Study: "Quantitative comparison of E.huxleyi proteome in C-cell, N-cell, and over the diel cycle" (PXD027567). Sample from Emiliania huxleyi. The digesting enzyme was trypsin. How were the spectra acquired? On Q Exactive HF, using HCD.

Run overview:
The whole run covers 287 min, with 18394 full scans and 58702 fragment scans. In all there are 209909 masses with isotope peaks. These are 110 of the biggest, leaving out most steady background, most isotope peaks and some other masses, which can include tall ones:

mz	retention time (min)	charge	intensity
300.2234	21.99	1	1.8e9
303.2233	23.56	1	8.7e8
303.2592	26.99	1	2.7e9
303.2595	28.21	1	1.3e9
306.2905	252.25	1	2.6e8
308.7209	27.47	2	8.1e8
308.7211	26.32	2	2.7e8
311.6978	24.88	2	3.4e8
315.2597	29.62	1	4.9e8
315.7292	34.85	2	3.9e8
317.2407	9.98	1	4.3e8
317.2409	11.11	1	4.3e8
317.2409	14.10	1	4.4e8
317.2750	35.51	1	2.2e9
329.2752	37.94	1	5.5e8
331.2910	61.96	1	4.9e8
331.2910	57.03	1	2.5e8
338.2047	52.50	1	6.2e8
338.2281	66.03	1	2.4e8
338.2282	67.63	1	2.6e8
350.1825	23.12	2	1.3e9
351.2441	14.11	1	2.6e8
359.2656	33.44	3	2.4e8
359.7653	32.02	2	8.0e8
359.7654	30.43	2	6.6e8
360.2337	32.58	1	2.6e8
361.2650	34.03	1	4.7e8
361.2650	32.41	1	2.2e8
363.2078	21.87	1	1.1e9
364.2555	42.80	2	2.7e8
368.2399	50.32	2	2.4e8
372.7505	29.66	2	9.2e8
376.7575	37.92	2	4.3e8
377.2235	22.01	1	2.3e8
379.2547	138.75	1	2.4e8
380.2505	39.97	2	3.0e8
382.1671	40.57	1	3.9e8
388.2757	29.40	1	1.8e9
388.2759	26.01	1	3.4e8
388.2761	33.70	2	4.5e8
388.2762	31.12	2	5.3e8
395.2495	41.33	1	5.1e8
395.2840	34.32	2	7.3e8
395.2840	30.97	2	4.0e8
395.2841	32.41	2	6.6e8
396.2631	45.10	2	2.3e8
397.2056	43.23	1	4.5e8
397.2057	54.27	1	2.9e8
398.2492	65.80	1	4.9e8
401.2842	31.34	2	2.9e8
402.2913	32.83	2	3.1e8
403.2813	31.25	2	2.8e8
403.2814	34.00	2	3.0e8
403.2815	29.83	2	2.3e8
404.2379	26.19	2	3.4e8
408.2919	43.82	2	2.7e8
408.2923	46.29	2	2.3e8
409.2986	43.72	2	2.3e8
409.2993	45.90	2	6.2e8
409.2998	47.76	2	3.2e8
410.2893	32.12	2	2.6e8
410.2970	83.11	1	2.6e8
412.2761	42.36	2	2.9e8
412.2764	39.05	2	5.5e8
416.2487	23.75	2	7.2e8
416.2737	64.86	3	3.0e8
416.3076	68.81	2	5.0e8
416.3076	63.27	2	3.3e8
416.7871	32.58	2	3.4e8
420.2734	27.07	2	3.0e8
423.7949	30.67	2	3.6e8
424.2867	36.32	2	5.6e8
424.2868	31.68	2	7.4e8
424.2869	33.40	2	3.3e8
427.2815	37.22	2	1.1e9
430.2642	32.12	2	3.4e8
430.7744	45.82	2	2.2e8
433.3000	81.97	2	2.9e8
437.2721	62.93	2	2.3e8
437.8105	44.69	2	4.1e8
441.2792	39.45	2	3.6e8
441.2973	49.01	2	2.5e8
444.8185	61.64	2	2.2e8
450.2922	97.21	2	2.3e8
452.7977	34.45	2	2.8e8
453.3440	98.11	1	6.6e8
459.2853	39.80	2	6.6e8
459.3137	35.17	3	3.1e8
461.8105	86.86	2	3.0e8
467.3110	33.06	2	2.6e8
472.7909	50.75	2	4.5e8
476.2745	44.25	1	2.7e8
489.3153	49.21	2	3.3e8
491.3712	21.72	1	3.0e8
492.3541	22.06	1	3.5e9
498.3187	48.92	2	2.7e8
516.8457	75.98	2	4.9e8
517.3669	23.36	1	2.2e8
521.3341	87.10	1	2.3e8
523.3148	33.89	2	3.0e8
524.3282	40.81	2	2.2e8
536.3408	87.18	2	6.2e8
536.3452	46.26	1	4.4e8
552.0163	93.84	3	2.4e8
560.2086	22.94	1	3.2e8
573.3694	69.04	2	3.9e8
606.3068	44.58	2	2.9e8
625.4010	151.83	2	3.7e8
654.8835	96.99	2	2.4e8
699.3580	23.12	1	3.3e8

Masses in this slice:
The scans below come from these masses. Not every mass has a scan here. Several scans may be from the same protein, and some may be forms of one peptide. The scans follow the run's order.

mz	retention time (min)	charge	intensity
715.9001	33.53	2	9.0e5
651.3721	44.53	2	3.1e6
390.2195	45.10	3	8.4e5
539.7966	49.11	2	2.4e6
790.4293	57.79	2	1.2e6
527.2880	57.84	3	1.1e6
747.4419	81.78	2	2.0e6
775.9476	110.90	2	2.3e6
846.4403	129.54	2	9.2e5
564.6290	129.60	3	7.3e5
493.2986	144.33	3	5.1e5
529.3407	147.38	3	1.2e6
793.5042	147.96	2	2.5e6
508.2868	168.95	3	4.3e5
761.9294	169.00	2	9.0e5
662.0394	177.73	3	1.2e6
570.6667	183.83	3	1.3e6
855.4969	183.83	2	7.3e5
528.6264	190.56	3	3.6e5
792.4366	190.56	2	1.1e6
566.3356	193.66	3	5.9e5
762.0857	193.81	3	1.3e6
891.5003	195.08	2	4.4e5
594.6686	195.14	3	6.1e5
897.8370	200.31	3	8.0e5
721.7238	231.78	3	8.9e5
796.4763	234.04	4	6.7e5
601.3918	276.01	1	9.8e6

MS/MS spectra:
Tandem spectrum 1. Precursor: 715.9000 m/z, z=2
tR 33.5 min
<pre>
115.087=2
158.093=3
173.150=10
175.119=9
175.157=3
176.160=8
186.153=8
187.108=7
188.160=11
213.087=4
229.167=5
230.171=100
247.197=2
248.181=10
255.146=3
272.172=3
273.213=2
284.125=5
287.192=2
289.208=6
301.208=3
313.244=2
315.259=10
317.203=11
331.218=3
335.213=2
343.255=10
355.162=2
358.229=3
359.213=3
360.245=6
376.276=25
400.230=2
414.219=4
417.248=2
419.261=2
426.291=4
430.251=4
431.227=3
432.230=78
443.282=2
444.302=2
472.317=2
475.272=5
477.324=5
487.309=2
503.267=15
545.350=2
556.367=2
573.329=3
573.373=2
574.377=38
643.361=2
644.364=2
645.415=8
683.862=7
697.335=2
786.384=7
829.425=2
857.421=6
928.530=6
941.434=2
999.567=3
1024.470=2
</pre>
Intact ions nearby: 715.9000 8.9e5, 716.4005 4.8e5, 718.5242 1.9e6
Fragment ions:
230.17 → whole tag
432.23 → b2
574.38 → y3
376.28 → y1
503.27 → b3
317.20 → b1
645.42 → y4
786.38 → b6
289.21 → a1
928.53 → y7
857.42 → b7
475.27 → a3
477.32 → y2
284.13 → internal DAP
414.22 → b2-H2O
213.09 → internal PD
999.57 → y8
556.37 → y3-H2O
355.16 → internal APDA
697.34 → b5-H2O
829.43 → a7
Likeliest peptide: [TMT6plex]-SDAPDAAPTK[TMT6plex] (confident, 99%)
From: Ubiquitin carboxyl-terminal hydrolase (EMIHUDRAFT_426257, R1G5Q3)

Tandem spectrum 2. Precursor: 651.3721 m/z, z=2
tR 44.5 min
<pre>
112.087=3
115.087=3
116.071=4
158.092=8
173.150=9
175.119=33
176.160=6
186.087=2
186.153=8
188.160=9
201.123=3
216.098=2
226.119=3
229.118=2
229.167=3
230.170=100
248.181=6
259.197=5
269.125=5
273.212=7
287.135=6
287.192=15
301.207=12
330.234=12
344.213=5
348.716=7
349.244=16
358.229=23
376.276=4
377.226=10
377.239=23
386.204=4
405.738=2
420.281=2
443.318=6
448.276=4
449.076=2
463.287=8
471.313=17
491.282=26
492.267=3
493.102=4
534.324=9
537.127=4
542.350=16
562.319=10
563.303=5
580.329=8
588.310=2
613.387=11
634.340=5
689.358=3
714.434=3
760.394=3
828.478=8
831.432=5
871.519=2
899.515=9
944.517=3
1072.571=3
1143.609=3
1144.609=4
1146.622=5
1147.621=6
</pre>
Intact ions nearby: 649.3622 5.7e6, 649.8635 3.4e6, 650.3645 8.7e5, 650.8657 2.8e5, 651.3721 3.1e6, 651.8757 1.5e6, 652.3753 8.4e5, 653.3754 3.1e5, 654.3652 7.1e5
Fragment ions:
230.17 → whole tag
175.12 → y1
358.23 → b2
471.31 → b3
542.35 → b4
287.19 → b1
330.23 → a2
613.39 → b5
899.52 → b9
828.48 → b8
158.09 → y1-NH3
287.14 → y2-NH3
443.32 → a3
259.20 → a1
831.43 → y9
386.20 → y3-NH3
944.52 → y10
714.43 → b6
760.39 → y8
112.09 → immonium R-NH3
689.36 → y7
871.52 → a9
216.10 → internal TGG
588.31 → y6
186.09 → internal GGA
Likeliest peptide: [TMT6plex]-GALAATGGAVER (confident, 99%)
From: Ubiquitin carboxyl-terminal hydrolase (EMIHUDRAFT_426257, R1G5Q3)

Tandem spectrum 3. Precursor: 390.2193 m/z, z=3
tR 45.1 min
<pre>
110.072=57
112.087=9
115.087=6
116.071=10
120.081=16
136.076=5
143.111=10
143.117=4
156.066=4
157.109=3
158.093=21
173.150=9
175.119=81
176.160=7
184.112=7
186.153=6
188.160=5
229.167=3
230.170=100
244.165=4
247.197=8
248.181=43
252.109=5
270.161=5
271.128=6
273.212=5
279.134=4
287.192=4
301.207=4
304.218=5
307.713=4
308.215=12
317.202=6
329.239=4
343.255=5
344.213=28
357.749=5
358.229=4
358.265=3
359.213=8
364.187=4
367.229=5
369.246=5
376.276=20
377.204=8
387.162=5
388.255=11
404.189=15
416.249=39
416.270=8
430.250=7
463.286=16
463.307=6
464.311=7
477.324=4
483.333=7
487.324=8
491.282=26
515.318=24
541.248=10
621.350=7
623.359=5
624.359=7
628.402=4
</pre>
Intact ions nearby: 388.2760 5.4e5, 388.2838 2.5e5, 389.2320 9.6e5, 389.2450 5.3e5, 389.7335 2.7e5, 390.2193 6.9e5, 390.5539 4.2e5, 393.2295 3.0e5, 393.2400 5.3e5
Fragment ions:
230.17 → whole tag
175.12 → y1
110.07 → immonium H
416.25 → b1
515.32 → b2
158.09 → y1-NH3
404.19 → y3
388.26 → a1
541.25 → y4
112.09 → immonium R-NH3
377.20 → y6 2+
487.32 → a2
271.13 → y4 2+
387.16 → y3-NH3
628.40 → b3
157.11 → y1-H2O
Likeliest peptide: [TMT6plex]-WVLHNDR (probable, 95%)
From: Ubiquitin carboxyl-terminal hydrolase (EMIHUDRAFT_426257, R1G5Q3)

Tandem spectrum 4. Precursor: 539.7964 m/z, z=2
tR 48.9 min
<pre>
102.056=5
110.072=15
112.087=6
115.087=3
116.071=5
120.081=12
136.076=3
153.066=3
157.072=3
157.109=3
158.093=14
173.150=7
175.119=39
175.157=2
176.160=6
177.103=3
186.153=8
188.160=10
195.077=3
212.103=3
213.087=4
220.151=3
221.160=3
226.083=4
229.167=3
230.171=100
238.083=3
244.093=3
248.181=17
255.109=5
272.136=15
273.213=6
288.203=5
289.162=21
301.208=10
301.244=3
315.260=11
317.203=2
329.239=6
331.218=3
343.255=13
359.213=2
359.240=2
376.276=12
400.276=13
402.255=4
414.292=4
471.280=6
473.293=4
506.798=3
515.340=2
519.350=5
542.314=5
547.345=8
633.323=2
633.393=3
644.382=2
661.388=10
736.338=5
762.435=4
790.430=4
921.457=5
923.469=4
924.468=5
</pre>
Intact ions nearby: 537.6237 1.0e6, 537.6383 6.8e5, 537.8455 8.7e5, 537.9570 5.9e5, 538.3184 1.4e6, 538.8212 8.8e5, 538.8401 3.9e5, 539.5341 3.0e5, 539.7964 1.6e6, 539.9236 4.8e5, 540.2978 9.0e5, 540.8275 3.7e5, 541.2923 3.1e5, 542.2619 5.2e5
Fragment ions:
230.17 → whole tag
175.12 → y1
289.16 → y2
272.14 → y2-NH3
158.09 → y1-NH3
343.26 → b1
400.28 → b2
120.08 → immonium F
315.26 → a1
661.39 → b4
547.35 → b3
112.09 → immonium R-NH3
102.06 → immonium E
519.35 → a3
736.34 → y6
762.44 → a5
790.43 → b5
157.11 → y1-H2O
633.39 → a4
Likeliest peptide: [TMT6plex]-IGFNENR (probable, 85%) / something else (unlikely, 15%)
From: Uncharacterized AAA domain-containing protein ycf46 (ycf46, Q4G3E4)

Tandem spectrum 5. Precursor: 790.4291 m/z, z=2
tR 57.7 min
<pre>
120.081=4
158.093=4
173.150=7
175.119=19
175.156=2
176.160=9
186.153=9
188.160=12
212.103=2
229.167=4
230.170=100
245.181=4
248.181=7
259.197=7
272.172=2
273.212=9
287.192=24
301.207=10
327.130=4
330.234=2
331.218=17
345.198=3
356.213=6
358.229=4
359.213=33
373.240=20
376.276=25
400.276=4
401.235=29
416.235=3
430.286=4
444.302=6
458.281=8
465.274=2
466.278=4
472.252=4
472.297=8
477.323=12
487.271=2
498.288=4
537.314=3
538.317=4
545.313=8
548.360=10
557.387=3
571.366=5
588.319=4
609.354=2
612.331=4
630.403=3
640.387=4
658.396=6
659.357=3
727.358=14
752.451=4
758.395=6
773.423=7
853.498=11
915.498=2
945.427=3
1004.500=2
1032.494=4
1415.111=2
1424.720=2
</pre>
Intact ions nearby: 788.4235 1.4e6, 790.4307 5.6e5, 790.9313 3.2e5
Fragment ions:
230.17 → whole tag
401.24 → b2
376.28 → y1
287.19 → b1
373.24 → a2
727.36 → b5
477.32 → y2
853.50 → y6
548.36 → y3
259.20 → a1
752.45 → y5
612.33 → b4
327.13 → internal PND
120.08 → immonium F
1032.49 → b8
498.29 → b3
1004.50 → a8
Likeliest peptide: [TMT6plex]-GNPNDTGFATK[TMT6plex] (confident, 99%)
From: Uncharacterized AAA domain-containing protein ycf46 (ycf46, Q4G3E4)

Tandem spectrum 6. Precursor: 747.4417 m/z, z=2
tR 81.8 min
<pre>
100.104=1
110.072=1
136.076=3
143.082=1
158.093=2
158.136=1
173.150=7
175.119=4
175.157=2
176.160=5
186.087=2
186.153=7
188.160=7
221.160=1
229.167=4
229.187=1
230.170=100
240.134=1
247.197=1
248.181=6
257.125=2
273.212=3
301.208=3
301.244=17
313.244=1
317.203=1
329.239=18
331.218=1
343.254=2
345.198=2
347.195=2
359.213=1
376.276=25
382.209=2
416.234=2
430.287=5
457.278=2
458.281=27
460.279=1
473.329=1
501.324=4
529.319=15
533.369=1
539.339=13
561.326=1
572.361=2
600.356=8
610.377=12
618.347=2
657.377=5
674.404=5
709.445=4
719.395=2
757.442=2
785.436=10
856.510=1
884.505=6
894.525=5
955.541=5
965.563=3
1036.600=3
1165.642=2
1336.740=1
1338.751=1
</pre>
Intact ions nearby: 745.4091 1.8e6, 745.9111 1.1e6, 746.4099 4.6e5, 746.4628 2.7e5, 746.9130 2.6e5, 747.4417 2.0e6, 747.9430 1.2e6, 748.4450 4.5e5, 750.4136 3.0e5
Fragment ions:
230.17 → whole tag
458.28 → b2
376.28 → y1
329.24 → b1
301.24 → a1
529.32 → b3
539.34 → y2
610.38 → y3
785.44 → b6
600.36 → b4
884.51 → b7
430.29 → a2
657.38 → b5
894.53 → y6
955.54 → b8
709.45 → y4
501.32 → a3
965.56 → y7
136.08 → immonium Y
1036.60 → y8
572.36 → a4
757.44 → a6
158.09 → internal GQ-CO
186.09 → internal GQ
1165.64 → y9
257.13 → internal AGQ
143.08 → internal AA
856.51 → a7
Likeliest peptide: [TMT6plex]-VEAAGQVAYK[TMT6plex] (confident, 99%)
From: a variant or close relative of Ubiquitin carboxyl-terminal hydrolase (EMIHUDRAFT_426257, R1G5Q3)

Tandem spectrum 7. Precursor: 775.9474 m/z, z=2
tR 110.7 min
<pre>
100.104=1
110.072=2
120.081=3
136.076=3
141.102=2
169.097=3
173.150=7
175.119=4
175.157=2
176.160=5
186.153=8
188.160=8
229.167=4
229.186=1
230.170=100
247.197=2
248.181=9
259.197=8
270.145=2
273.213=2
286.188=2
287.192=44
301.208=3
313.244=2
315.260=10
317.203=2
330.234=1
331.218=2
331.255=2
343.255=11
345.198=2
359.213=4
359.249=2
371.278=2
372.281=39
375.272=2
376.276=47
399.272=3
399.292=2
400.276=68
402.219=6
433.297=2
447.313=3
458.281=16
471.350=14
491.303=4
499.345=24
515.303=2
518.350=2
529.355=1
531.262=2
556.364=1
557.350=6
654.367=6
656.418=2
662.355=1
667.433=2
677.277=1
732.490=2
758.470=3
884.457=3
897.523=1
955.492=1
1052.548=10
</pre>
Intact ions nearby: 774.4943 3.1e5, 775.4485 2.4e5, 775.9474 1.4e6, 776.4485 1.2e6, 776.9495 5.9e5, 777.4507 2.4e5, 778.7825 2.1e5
Fragment ions:
230.17 → whole tag
400.28 → b2
376.28 → y1
287.19 → b1
372.28 → a2
499.35 → b3
471.35 → a3
1052.55 → y7
259.20 → a1
654.37 → y3
491.30 → y2
169.10 → internal PA
136.08 → immonium Y
884.46 → y5
141.10 → internal PA-CO
270.15 → internal PAT
667.43 → b5
359.25 → y1-NH3
677.28 → internal PATEYD
897.52 → b7
955.49 → y6
Likeliest peptide: [TMT6plex]-GLVPATEYDK[TMT6plex] (confident, 99%)
From: Ubiquitin carboxyl-terminal hydrolase (EMIHUDRAFT_426257, R1G5Q3)

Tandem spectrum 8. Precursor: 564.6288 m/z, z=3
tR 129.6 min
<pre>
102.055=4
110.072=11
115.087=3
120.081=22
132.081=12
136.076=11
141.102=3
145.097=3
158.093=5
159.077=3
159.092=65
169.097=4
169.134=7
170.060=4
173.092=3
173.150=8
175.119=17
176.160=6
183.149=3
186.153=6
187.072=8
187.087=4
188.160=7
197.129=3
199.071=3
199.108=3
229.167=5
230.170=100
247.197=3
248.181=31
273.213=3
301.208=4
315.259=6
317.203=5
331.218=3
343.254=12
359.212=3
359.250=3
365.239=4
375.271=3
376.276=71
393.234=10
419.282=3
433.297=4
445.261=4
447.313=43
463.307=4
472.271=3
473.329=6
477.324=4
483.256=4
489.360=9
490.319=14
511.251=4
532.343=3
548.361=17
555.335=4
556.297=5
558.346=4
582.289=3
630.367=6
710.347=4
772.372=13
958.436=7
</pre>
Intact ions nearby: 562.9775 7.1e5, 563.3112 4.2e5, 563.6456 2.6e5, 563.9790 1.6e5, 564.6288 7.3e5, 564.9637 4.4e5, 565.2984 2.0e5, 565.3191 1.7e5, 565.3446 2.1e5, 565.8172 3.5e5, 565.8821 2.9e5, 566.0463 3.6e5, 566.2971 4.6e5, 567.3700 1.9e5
Fragment ions:
230.17 → whole tag
376.28 → y1
159.09 → immonium W
447.31 → y2
548.36 → y3
772.37 → b4
136.08 → immonium Y
393.23 → b1
958.44 → b6
556.30 → b2
365.24 → a1
359.21 → y4-NH3 2+
359.25 → y1-NH3
Likeliest peptide: [TMT6plex]-YYTDADWTAK[TMT6plex] (probable, 95%)
From: Ubiquitin carboxyl-terminal hydrolase (EMIHUDRAFT_426257, R1G5Q3)

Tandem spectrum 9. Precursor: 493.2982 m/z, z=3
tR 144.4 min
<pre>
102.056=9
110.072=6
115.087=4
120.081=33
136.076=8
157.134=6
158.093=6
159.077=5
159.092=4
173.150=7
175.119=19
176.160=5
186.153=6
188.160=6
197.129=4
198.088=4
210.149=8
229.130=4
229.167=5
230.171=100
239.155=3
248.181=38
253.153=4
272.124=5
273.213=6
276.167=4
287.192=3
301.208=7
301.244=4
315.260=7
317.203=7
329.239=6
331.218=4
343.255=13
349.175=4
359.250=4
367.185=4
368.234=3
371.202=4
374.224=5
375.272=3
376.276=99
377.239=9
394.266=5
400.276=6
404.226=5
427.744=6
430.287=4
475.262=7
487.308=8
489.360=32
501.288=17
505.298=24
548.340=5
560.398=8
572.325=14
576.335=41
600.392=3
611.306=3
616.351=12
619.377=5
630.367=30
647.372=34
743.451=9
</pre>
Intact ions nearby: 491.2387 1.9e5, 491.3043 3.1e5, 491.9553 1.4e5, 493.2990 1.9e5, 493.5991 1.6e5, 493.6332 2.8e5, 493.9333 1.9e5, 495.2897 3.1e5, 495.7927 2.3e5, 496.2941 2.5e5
Fragment ions:
230.17 → whole tag
376.28 → y1
576.34 → b3
647.37 → b4
120.08 → immonium F
489.36 → y2
505.30 → b2
377.24 → b1
560.40 → y3
548.34 → a3
272.12 → internal VGD
619.38 → a4
359.25 → y1-NH3
Likeliest peptide: [TMT6plex]-FQAAVGDALK[TMT6plex] (confident, 99%)
From: NAD(P)(+)--arginine ADP-ribosyltransferase (EMIHUDRAFT_206002, R1EY73)

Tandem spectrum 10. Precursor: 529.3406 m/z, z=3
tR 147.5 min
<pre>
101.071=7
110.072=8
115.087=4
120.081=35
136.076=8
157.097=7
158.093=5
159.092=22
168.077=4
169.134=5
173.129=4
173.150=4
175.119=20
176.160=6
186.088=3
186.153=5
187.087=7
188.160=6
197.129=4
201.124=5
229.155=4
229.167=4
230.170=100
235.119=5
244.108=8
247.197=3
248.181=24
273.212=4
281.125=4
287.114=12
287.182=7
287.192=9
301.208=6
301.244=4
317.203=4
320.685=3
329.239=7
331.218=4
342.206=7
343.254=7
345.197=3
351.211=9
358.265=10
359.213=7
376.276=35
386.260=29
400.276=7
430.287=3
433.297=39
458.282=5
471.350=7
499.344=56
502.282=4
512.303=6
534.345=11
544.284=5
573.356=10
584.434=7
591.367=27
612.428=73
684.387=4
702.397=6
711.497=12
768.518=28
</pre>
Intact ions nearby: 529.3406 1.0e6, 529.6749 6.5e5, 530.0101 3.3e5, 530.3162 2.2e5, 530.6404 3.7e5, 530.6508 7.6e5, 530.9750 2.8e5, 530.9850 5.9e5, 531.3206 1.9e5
Fragment ions:
230.17 → whole tag
612.43 → b4
499.34 → b3
433.30 → y2
376.28 → y1
386.26 → b2
768.52 → b6
591.37 → y4
711.50 → b5
534.35 → y3
573.36 → y4-H2O
358.27 → a2
287.19 → b1
351.21 → y5-H2O 2+
471.35 → a3
584.43 → a4
287.18 → y4-H2O 2+
157.10 → internal VG
101.07 → immonium Q
702.40 → y5-NH3
158.09 → internal QG-CO
186.09 → internal QG
Likeliest peptide: [TMT6plex]-GVLLVGVQGTGK[TMT6plex] (confident, 99%)
From: Uncharacterized AAA domain-containing protein ycf46 (ycf46, Q4G3E4)

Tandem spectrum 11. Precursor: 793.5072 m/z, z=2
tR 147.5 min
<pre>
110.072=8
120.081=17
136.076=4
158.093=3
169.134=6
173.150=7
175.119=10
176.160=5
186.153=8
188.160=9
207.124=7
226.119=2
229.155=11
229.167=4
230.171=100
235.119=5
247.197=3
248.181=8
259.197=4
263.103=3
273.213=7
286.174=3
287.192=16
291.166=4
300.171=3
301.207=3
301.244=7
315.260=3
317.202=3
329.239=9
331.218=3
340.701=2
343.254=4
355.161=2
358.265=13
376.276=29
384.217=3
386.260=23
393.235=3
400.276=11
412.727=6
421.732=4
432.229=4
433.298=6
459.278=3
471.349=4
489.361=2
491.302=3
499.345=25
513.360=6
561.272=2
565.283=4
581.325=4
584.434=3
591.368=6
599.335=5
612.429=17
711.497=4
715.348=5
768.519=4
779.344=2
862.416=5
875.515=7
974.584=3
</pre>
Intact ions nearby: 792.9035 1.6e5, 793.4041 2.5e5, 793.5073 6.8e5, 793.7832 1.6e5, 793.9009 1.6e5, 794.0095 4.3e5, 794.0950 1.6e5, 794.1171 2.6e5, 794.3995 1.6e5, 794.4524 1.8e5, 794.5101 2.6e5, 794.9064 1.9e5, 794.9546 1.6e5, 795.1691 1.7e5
The same neutral mass as scan 10, at another charge and at about the same time. Shared peaks include scan 10's b2, b3, b4, b5, b6, y1, y2 and y4.
Fragment ions:
230.17 → whole tag
376.28 → y1
499.35 → b3
386.26 → b2
612.43 → b4
287.19 → b1
358.27 → a2
875.52 → y7
433.30 → y2
591.37 → y4
259.20 → a1
711.50 → b5
768.52 → b6
471.35 → a3
584.43 → a4
974.58 → y8
Likeliest peptide: [TMT6plex]-GVLLVGVQGTGK[TMT6plex] (confident, 99%)
From: Uncharacterized AAA domain-containing protein ycf46 (ycf46, Q4G3E4)

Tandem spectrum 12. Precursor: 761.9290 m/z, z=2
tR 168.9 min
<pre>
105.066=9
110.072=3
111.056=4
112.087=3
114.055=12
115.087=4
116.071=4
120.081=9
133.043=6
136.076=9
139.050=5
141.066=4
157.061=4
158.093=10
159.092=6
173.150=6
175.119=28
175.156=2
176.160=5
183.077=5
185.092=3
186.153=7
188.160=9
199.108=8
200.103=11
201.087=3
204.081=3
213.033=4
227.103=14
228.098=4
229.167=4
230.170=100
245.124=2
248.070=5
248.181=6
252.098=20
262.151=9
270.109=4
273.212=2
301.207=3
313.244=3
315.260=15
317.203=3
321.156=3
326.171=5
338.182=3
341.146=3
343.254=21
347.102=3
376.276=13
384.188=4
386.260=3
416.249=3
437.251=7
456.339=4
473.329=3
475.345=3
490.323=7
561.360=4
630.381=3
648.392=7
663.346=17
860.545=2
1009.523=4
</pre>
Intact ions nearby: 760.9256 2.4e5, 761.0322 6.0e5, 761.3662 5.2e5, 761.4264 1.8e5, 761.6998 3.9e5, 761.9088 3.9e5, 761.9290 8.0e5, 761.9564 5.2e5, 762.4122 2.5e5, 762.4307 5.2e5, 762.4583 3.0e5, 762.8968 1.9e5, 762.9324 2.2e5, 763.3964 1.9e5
Fragment ions:
230.17 → whole tag
175.12 → y1
343.25 → b1
315.26 → a1
158.09 → y1-NH3
262.15 → y2
120.08 → immonium F
490.32 → b2
648.39 → b4
561.36 → b3
630.38 → b4-H2O
112.09 → immonium R-NH3
860.55 → b6
245.12 → y2-NH3
Likeliest peptide: [TMT6plex]-LFASLVGQSESR (confident, 99%)
From: Uncharacterized AAA domain-containing protein ycf46 (ycf46, Q4G3E4)

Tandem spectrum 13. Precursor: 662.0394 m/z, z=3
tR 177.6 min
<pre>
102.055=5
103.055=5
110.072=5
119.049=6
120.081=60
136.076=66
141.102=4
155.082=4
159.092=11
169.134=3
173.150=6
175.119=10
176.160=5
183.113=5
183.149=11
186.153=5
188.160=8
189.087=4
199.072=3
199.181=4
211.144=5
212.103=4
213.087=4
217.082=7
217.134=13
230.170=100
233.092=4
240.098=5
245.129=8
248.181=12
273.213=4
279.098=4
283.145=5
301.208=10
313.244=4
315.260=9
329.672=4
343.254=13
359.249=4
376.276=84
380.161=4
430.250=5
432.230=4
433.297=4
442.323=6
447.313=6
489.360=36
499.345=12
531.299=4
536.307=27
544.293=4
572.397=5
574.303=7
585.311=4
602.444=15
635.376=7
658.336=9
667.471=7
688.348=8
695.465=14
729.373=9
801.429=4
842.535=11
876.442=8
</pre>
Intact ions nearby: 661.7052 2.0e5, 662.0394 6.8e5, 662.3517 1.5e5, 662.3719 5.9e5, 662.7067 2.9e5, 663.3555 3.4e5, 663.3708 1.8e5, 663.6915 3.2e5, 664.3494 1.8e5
Fragment ions:
230.17 → whole tag
376.28 → y1
136.08 → immonium Y
120.08 → immonium F
536.31 → y2
695.47 → b5
343.25 → b1
499.35 → b3
842.54 → b6
315.26 → a1
635.38 → y3
217.08 → internal SE
667.47 → a5
442.32 → b2
102.06 → immonium E
155.08 → internal GP
189.09 → internal SE-CO
359.25 → y1-NH3
199.07 → internal SE-H2O
Likeliest peptide: [TMT6plex]-LVGPVFYSEQVC[Carbamidomethyl]K[TMT6plex] (probable, 90%)
From: Uncharacterized protein (EHUX00137_LOCUS29124, A0A6V2TBY7)
Probably mixed in: [TMT6plex]-AENNAFYDGGIILK[TMT6plex] (3+, m/z 661.70): b2 430.25, y2 489.36, b3 544.29, y3 602.44, b4 658.34, b5 729.37, b6 876.44

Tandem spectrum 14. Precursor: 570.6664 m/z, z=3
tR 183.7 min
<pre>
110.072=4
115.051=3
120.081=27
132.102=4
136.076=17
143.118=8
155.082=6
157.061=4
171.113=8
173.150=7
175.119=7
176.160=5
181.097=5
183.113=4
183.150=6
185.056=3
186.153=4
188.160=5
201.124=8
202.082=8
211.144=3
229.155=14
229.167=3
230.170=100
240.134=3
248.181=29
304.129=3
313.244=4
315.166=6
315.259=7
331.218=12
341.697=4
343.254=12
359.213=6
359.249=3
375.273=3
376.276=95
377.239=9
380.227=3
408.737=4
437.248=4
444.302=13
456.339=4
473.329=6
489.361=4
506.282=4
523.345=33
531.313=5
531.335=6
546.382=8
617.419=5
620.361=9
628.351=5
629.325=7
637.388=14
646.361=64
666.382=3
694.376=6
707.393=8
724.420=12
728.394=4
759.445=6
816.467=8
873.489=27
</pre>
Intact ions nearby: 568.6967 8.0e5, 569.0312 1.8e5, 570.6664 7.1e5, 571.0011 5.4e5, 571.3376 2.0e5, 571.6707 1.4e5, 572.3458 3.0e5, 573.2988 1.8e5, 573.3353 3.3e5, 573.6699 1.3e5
Fragment ions:
230.17 → whole tag
376.28 → y1
646.36 → b4
523.35 → y2
873.49 → b7
120.08 → immonium F
637.39 → y3
444.30 → b2
724.42 → y4
331.22 → b1
620.36 → y3-NH3
816.47 → b6
143.12 → internal LG-CO
707.39 → y4-NH3
202.08 → internal SN
201.12 → internal LS
171.11 → internal LG
759.45 → b5
315.17 → internal LSN
531.34 → b3
628.35 → b4-H2O
183.11 → internal LS-H2O
359.25 → y1-NH3
115.05 → internal GG
Likeliest peptide: [TMT6plex]-TLSDLGGLSNFK[TMT6plex] (confident, 99%)
From: Uncharacterized AAA domain-containing protein ycf46 (ycf46, Q4G3E4)

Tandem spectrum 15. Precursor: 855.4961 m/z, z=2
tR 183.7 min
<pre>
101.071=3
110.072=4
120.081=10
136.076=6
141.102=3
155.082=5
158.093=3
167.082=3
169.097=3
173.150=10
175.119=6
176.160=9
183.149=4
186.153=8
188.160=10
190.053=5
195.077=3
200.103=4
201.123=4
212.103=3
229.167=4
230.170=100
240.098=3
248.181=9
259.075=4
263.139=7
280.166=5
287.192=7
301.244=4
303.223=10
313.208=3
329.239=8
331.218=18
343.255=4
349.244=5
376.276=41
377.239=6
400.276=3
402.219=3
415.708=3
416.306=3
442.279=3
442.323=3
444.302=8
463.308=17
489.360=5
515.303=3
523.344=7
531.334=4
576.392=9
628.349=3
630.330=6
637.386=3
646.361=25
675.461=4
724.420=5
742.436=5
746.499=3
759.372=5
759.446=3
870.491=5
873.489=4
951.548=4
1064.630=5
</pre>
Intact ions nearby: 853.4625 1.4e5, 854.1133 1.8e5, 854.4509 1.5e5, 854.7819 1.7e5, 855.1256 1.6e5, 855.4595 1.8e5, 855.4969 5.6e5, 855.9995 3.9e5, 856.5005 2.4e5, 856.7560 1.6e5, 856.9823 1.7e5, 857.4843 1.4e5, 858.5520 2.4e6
The same neutral mass as scan 14, in a different charge state and at about the same time. Recurring here: scan 14's b3, b4, b5, b7, y1, y2, y3 and y4.
Fragment ions:
230.17 → whole tag
376.28 → y1
646.36 → b4
331.22 → b1
120.08 → immonium F
303.22 → a1
444.30 → b2
523.34 → y2
724.42 → y4
1064.63 → y8
873.49 → b7
531.33 → b3
951.55 → y7
637.39 → y3
628.35 → b4-H2O
416.31 → a2
759.45 → b5
Likeliest peptide: [TMT6plex]-TLSDLGGLSNFK[TMT6plex] (confident, 99%)
From: Uncharacterized AAA domain-containing protein ycf46 (ycf46, Q4G3E4)

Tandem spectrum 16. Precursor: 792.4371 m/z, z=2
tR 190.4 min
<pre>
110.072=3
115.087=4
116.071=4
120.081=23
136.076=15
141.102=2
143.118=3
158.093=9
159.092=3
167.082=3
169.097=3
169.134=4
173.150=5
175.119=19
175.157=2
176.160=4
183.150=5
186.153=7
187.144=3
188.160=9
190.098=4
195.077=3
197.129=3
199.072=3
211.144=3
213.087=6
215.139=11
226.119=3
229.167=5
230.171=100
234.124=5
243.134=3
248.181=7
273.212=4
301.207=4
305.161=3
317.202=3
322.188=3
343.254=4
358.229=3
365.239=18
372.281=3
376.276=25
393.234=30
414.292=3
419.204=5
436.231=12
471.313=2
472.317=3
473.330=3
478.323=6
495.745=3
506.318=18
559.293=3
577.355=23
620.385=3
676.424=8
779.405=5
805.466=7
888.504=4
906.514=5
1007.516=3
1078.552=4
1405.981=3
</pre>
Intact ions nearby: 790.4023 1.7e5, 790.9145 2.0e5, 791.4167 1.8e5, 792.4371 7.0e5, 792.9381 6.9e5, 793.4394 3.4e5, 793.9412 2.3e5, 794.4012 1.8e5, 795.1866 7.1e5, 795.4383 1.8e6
Fragment ions:
230.17 → whole tag
393.23 → b1
120.08 → immonium F
577.36 → b3
175.12 → y1
365.24 → a1
506.32 → b2
136.08 → immonium Y
436.23 → y3
215.14 → internal TL
158.09 → y1-NH3
676.42 → b4
805.47 → b5
478.32 → a2
419.20 → y3-NH3
779.41 → y6
906.51 → b6
1078.55 → y9
888.50 → b6-H2O
305.16 → y2-NH3
322.19 → y2
243.13 → internal LE
187.14 → internal TL-CO
1007.52 → y8
495.75 → y8-NH3 2+
197.13 → internal TL-H2O
Likeliest peptide: [TMT6plex]-YLAVETLENFR (confident, 99%)
From: Ubiquitin carboxyl-terminal hydrolase (EMIHUDRAFT_426257, R1G5Q3)

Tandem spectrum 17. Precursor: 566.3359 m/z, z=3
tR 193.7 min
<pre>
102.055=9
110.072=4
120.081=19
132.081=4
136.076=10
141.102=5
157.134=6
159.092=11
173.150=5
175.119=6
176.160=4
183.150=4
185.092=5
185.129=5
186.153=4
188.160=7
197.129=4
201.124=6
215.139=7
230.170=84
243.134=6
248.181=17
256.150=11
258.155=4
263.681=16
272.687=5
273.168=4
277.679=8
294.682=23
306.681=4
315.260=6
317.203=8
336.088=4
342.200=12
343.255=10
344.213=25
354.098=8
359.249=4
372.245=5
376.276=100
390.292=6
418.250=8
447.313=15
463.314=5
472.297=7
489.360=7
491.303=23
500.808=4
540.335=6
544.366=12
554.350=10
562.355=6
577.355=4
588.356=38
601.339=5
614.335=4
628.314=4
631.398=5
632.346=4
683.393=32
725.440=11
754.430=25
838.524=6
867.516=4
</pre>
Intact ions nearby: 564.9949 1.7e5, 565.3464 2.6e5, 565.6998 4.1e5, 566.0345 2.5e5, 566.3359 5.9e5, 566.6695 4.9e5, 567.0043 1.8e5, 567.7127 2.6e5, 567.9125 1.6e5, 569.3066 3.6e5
Fragment ions:
376.28 → y1
230.17 → whole tag
588.36 → y3
683.39 → b4
344.21 → b1
754.43 → b5
491.30 → y2
294.68 → y3 2+
554.35 → b3
102.06 → immonium E
359.25 → y1-NH3
867.52 → b6
Likeliest peptide: [TMT6plex]-NPLEALELPDK[TMT6plex] (confident, 99%)
From: Uncharacterized AAA domain-containing protein ycf46 (ycf46, Q4G3E4)
Probably mixed in: [TMT6plex]-STPPLLLLSPAK[TMT6plex] (3+, m/z 565.70): b2 418.25, y2 447.31, y3 544.37, y4 631.40, b5 725.44, b6 838.52

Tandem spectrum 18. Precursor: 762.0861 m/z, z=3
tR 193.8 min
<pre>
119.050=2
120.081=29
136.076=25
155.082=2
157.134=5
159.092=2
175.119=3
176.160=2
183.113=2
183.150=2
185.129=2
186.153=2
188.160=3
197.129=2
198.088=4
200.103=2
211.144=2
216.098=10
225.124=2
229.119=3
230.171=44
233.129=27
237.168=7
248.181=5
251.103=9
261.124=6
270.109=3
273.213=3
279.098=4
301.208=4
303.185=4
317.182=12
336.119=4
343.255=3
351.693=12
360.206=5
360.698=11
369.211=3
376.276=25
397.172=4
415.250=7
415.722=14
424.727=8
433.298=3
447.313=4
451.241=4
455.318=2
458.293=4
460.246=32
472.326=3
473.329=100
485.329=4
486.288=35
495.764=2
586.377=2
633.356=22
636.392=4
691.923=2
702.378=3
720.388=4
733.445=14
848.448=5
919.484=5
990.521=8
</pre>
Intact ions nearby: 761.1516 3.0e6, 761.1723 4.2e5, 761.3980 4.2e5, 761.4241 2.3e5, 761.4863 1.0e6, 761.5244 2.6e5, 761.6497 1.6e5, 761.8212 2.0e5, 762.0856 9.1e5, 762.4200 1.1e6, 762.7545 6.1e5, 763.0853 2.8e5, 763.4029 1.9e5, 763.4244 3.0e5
Fragment ions:
473.33 → y2
230.17 → whole tag
486.29 → b3
120.08 → immonium F
233.13 → internal PY-CO
376.28 → y1
136.08 → immonium Y
633.36 → b4
733.45 → y4
216.10 → internal SQ
251.10 → internal DY-CO
990.52 → b8
237.17 → y2 2+
415.25 → b2
261.12 → internal PY
848.45 → b6
919.48 → b7
157.13 → internal AI-CO
336.12 → internal DYG
198.09 → internal SQ-H2O
458.29 → a3
636.39 → y3
279.10 → internal DY
301.21 → b1
720.39 → b5
702.38 → b5-H2O
229.12 → internal ID
273.21 → a1
185.13 → internal AI
211.14 → internal LP
200.10 → internal QA
455.32 → y2-H2O
183.15 → internal LP-CO
Likeliest peptide: [TMT6plex]-ANAFSQAAIDYGLPYPK[TMT6plex] (confident, 99%)
From: Uncharacterized AAA domain-containing protein ycf46 (ycf46, Q4G3E4)

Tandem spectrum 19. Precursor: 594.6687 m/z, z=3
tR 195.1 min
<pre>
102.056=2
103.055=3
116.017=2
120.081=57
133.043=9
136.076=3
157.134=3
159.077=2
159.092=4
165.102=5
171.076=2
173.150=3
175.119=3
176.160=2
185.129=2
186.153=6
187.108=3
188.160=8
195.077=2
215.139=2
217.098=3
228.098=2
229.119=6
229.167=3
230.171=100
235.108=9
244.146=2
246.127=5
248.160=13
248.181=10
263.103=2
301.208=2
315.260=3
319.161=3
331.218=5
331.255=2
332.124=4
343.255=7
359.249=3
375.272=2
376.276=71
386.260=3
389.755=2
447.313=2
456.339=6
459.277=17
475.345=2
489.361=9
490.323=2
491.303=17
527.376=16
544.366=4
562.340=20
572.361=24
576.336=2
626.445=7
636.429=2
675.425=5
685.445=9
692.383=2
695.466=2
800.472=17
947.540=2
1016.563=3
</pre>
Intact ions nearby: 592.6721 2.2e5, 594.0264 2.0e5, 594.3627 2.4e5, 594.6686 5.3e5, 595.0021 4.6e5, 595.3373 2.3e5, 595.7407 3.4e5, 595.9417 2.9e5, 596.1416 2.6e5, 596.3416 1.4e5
Fragment ions:
230.17 → whole tag
376.28 → y1
120.08 → immonium F
572.36 → b3
562.34 → y3
491.30 → y2
800.47 → b5
459.28 → b2
685.45 → b4
235.11 → internal DF-CO
133.04 → immonium C(cam)
229.12 → internal LD
675.43 → y4
331.22 → b1
544.37 → a3
157.13 → internal LA-CO
359.25 → y1-NH3
947.54 → b6
185.13 → internal LA
263.10 → internal DF
Likeliest peptide: [TMT6plex]-TQLLDFC[Carbamidomethyl]LADK[TMT6plex] (confident, 99%)
From: Uncharacterized AAA domain-containing protein ycf46 (ycf46, Q4G3E4)

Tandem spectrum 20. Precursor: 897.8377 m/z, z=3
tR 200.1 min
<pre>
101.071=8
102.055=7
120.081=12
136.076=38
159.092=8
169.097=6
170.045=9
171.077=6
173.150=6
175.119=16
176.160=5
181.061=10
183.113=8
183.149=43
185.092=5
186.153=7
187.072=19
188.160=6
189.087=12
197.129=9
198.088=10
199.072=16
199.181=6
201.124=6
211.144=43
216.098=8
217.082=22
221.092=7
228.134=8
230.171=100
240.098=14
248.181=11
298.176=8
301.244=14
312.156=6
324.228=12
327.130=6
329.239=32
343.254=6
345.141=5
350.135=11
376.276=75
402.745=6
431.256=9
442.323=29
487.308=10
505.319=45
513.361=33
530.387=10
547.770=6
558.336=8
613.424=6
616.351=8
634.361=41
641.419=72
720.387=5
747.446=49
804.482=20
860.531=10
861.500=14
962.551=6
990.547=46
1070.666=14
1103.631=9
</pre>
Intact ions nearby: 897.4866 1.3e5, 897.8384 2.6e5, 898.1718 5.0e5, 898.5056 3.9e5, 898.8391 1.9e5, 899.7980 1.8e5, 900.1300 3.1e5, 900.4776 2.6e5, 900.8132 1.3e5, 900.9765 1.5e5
Fragment ions:
230.17 → whole tag
376.28 → y1
641.42 → b4
747.45 → y4
990.55 → b7
505.32 → y2
211.14 → internal PL
183.15 → internal PL-CO
634.36 → y3
136.08 → immonium Y
513.36 → b3
329.24 → b1
442.32 → b2
217.08 → internal SE
804.48 → b5
187.07 → internal GE
199.07 → internal SE-H2O
301.24 → a1
1070.67 → y7
861.50 → b6
324.23 → internal PLI
189.09 → internal SE-CO
350.14 → internal YGE
860.53 → y5
487.31 → y6 2+
198.09 → internal QS-H2O
1103.63 → b8
183.11 → internal IS-H2O
101.07 → immonium Q
216.10 → internal QS
298.18 → internal SPL
616.35 → y3-H2O
102.06 → immonium E
221.09 → internal YG
201.12 → internal IS
327.13 → internal SEQ-H2O
962.55 → a7
613.42 → a4
345.14 → internal SEQ
185.09 → internal SP
Likeliest peptide: [TMT6plex]-VIAQYGEISEQSSPLILEEK[TMT6plex] (confident, 99%)
From: Uncharacterized AAA domain-containing protein ycf46 (ycf46, Q4G3E4)

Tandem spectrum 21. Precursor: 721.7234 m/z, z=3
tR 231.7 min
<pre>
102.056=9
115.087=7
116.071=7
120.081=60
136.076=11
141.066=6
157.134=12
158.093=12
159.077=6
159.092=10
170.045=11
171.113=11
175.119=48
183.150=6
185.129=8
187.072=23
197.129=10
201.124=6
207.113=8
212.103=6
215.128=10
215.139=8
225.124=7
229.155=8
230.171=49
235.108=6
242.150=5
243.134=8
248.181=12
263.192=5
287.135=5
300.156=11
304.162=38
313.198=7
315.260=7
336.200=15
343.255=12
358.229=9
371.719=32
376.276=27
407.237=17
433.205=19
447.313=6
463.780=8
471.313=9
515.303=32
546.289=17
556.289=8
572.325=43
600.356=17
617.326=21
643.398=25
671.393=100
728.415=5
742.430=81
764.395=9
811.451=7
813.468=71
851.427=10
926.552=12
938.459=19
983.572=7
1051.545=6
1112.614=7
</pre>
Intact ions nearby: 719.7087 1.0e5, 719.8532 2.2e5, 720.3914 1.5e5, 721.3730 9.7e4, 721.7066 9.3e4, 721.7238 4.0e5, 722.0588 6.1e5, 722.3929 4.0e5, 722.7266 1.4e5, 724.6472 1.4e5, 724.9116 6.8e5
Fragment ions:
671.39 → b5
742.43 → b6
813.47 → b7
120.08 → immonium F
230.17 → whole tag
175.12 → y1
572.33 → b4
304.16 → y2
515.30 → b3
643.40 → a5
187.07 → internal GE
617.33 → y5
433.21 → y3
938.46 → y8
546.29 → y4
343.26 → b1
926.55 → b8
157.13 → internal AL-CO
158.09 → y1-NH3
171.11 → internal VA
300.16 → internal LGE
851.43 → y7
102.06 → immonium E
764.40 → y6
215.14 → internal EL-CO
185.13 → internal AL
243.13 → internal EL
207.11 → internal SF-CO
1112.61 → b10
315.26 → a1
983.57 → b9
225.12 → internal EL-H2O
201.12 → internal LS
159.08 → internal GE-CO
235.11 → internal SF
1051.55 → y9
287.14 → y2-NH3
242.15 → internal VAA
Likeliest peptide: [TMT6plex]-LGDGVAALGELSSFALEER (confident, 99%)
From: a variant or close relative of Ubiquitin carboxyl-terminal hydrolase (EMIHUDRAFT_426257, R1G5Q3)

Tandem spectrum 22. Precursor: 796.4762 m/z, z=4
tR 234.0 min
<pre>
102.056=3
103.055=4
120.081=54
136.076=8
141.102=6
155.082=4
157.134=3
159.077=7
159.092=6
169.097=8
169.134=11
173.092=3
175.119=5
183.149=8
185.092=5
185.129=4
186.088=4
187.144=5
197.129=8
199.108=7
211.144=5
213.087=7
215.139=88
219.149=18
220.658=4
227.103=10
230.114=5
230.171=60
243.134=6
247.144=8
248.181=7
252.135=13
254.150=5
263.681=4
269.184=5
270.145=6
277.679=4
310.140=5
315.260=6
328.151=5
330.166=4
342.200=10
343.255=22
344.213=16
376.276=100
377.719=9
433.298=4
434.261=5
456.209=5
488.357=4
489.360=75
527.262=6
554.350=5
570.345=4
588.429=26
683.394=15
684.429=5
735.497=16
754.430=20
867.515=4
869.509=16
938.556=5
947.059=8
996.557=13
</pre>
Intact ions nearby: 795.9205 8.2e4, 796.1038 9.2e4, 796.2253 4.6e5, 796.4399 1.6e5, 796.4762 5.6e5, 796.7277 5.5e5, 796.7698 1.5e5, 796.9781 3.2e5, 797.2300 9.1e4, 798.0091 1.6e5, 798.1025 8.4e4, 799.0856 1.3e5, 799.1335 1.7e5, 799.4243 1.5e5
Fragment ions:
376.28 → y1
215.14 → internal LT
489.36 → y2
230.17 → whole tag
120.08 → immonium F
588.43 → y3
754.43 → b5
219.15 → internal VF-CO
735.50 → y4
344.21 → b1
683.39 → b4
996.56 → b7
227.10 → internal PE
947.06 → b13 2+
183.15 → internal PL-CO
247.14 → internal VF
197.13 → internal LT-H2O
159.08 → internal TG
213.09 → internal PD
199.11 → internal TP
243.13 → internal LE
185.09 → internal PD-CO
456.21 → internal PETGA
554.35 → b3
230.11 → internal TGA
211.14 → internal PL
328.15 → internal TPE
310.14 → internal TPE-H2O
187.14 → internal LT-CO
570.35 → internal PDK[TMT6plex]
867.52 → b6
185.13 → internal AL
157.13 → internal AL-CO
102.06 → immonium E
Likeliest peptide: [TMT6plex]-NPLEALELPDK[TMT6plex]LTPETGAVFVLK[TMT6plex] selected as M+1 (confident, 99%)
From: Uncharacterized AAA domain-containing protein ycf46 (ycf46, Q4G3E4)

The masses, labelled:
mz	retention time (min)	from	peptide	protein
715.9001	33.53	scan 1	[TMT6plex]-SDAPDAAPTK[TMT6plex]	Ubiquitin carboxyl-terminal hydrolase (R1G5Q3)
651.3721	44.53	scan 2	[TMT6plex]-GALAATGGAVER	Ubiquitin carboxyl-terminal hydrolase (R1G5Q3)
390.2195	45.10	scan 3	[TMT6plex]-WVLHNDR	Ubiquitin carboxyl-terminal hydrolase (R1G5Q3)
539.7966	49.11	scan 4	[TMT6plex]-IGFNENR	ycf46
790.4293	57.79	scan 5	[TMT6plex]-GNPNDTGFATK[TMT6plex]	ycf46
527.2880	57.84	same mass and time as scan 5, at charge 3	[TMT6plex]-GNPNDTGFATK[TMT6plex]	ycf46
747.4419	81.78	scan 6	[TMT6plex]-VEAAGQVAYK[TMT6plex]	a variant or close relative of Ubiquitin carboxyl-terminal hydrolase (R1G5Q3)
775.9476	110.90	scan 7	[TMT6plex]-GLVPATEYDK[TMT6plex]	Ubiquitin carboxyl-terminal hydrolase (R1G5Q3)
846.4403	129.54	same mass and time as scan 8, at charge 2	[TMT6plex]-YYTDADWTAK[TMT6plex]	Ubiquitin carboxyl-terminal hydrolase (R1G5Q3)
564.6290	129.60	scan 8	[TMT6plex]-YYTDADWTAK[TMT6plex]	Ubiquitin carboxyl-terminal hydrolase (R1G5Q3)
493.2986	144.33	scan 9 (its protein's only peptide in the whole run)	[TMT6plex]-FQAAVGDALK[TMT6plex]	NAD(P)(+)--arginine ADP-ribosyltransferase (R1EY73) (rests on one peptide)
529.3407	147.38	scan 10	[TMT6plex]-GVLLVGVQGTGK[TMT6plex]	ycf46
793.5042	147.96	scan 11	[TMT6plex]-GVLLVGVQGTGK[TMT6plex]	ycf46
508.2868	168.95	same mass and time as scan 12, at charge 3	[TMT6plex]-LFASLVGQSESR	ycf46
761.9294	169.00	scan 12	[TMT6plex]-LFASLVGQSESR	ycf46
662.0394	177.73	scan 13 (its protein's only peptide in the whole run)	[TMT6plex]-LVGPVFYSEQVC[Carbamidomethyl]K[TMT6plex]	Uncharacterized protein (A0A6V2TBY7) (rests on one peptide)
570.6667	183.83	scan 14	[TMT6plex]-TLSDLGGLSNFK[TMT6plex]	ycf46
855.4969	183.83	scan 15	[TMT6plex]-TLSDLGGLSNFK[TMT6plex]	ycf46
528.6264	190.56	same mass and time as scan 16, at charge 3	[TMT6plex]-YLAVETLENFR	Ubiquitin carboxyl-terminal hydrolase (R1G5Q3)
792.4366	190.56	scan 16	[TMT6plex]-YLAVETLENFR	Ubiquitin carboxyl-terminal hydrolase (R1G5Q3)
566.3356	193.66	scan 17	[TMT6plex]-NPLEALELPDK[TMT6plex]	ycf46
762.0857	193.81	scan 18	[TMT6plex]-ANAFSQAAIDYGLPYPK[TMT6plex]	ycf46
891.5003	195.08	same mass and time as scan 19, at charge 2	[TMT6plex]-TQLLDFC[Carbamidomethyl]LADK[TMT6plex]	ycf46
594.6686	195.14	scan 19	[TMT6plex]-TQLLDFC[Carbamidomethyl]LADK[TMT6plex]	ycf46
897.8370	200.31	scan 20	[TMT6plex]-VIAQYGEISEQSSPLILEEK[TMT6plex]	ycf46
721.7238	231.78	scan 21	[TMT6plex]-LGDGVAALGELSSFALEER	a variant or close relative of Ubiquitin carboxyl-terminal hydrolase (R1G5Q3)
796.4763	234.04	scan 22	[TMT6plex]-NPLEALELPDK[TMT6plex]LTPETGAVFVLK[TMT6plex] selected as M+1	ycf46
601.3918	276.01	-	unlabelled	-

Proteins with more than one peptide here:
- Scans 1, 2, 3, 6, 7, 8, 16 and 21: 8 peptides of Ubiquitin carboxyl-terminal hydrolase (EMIHUDRAFT_426257, R1G5Q3) or of its close relatives.
- Scans 4, 5, 10, 11, 12, 14, 15, 17, 18, 19, 20 and 22: 10 peptides of Uncharacterized AAA domain-containing protein ycf46 (ycf46, Q4G3E4). These scans cover residues 55-88, 189-208, 215-237, 244-272, 295-306 and 443-449 of its 493 residues.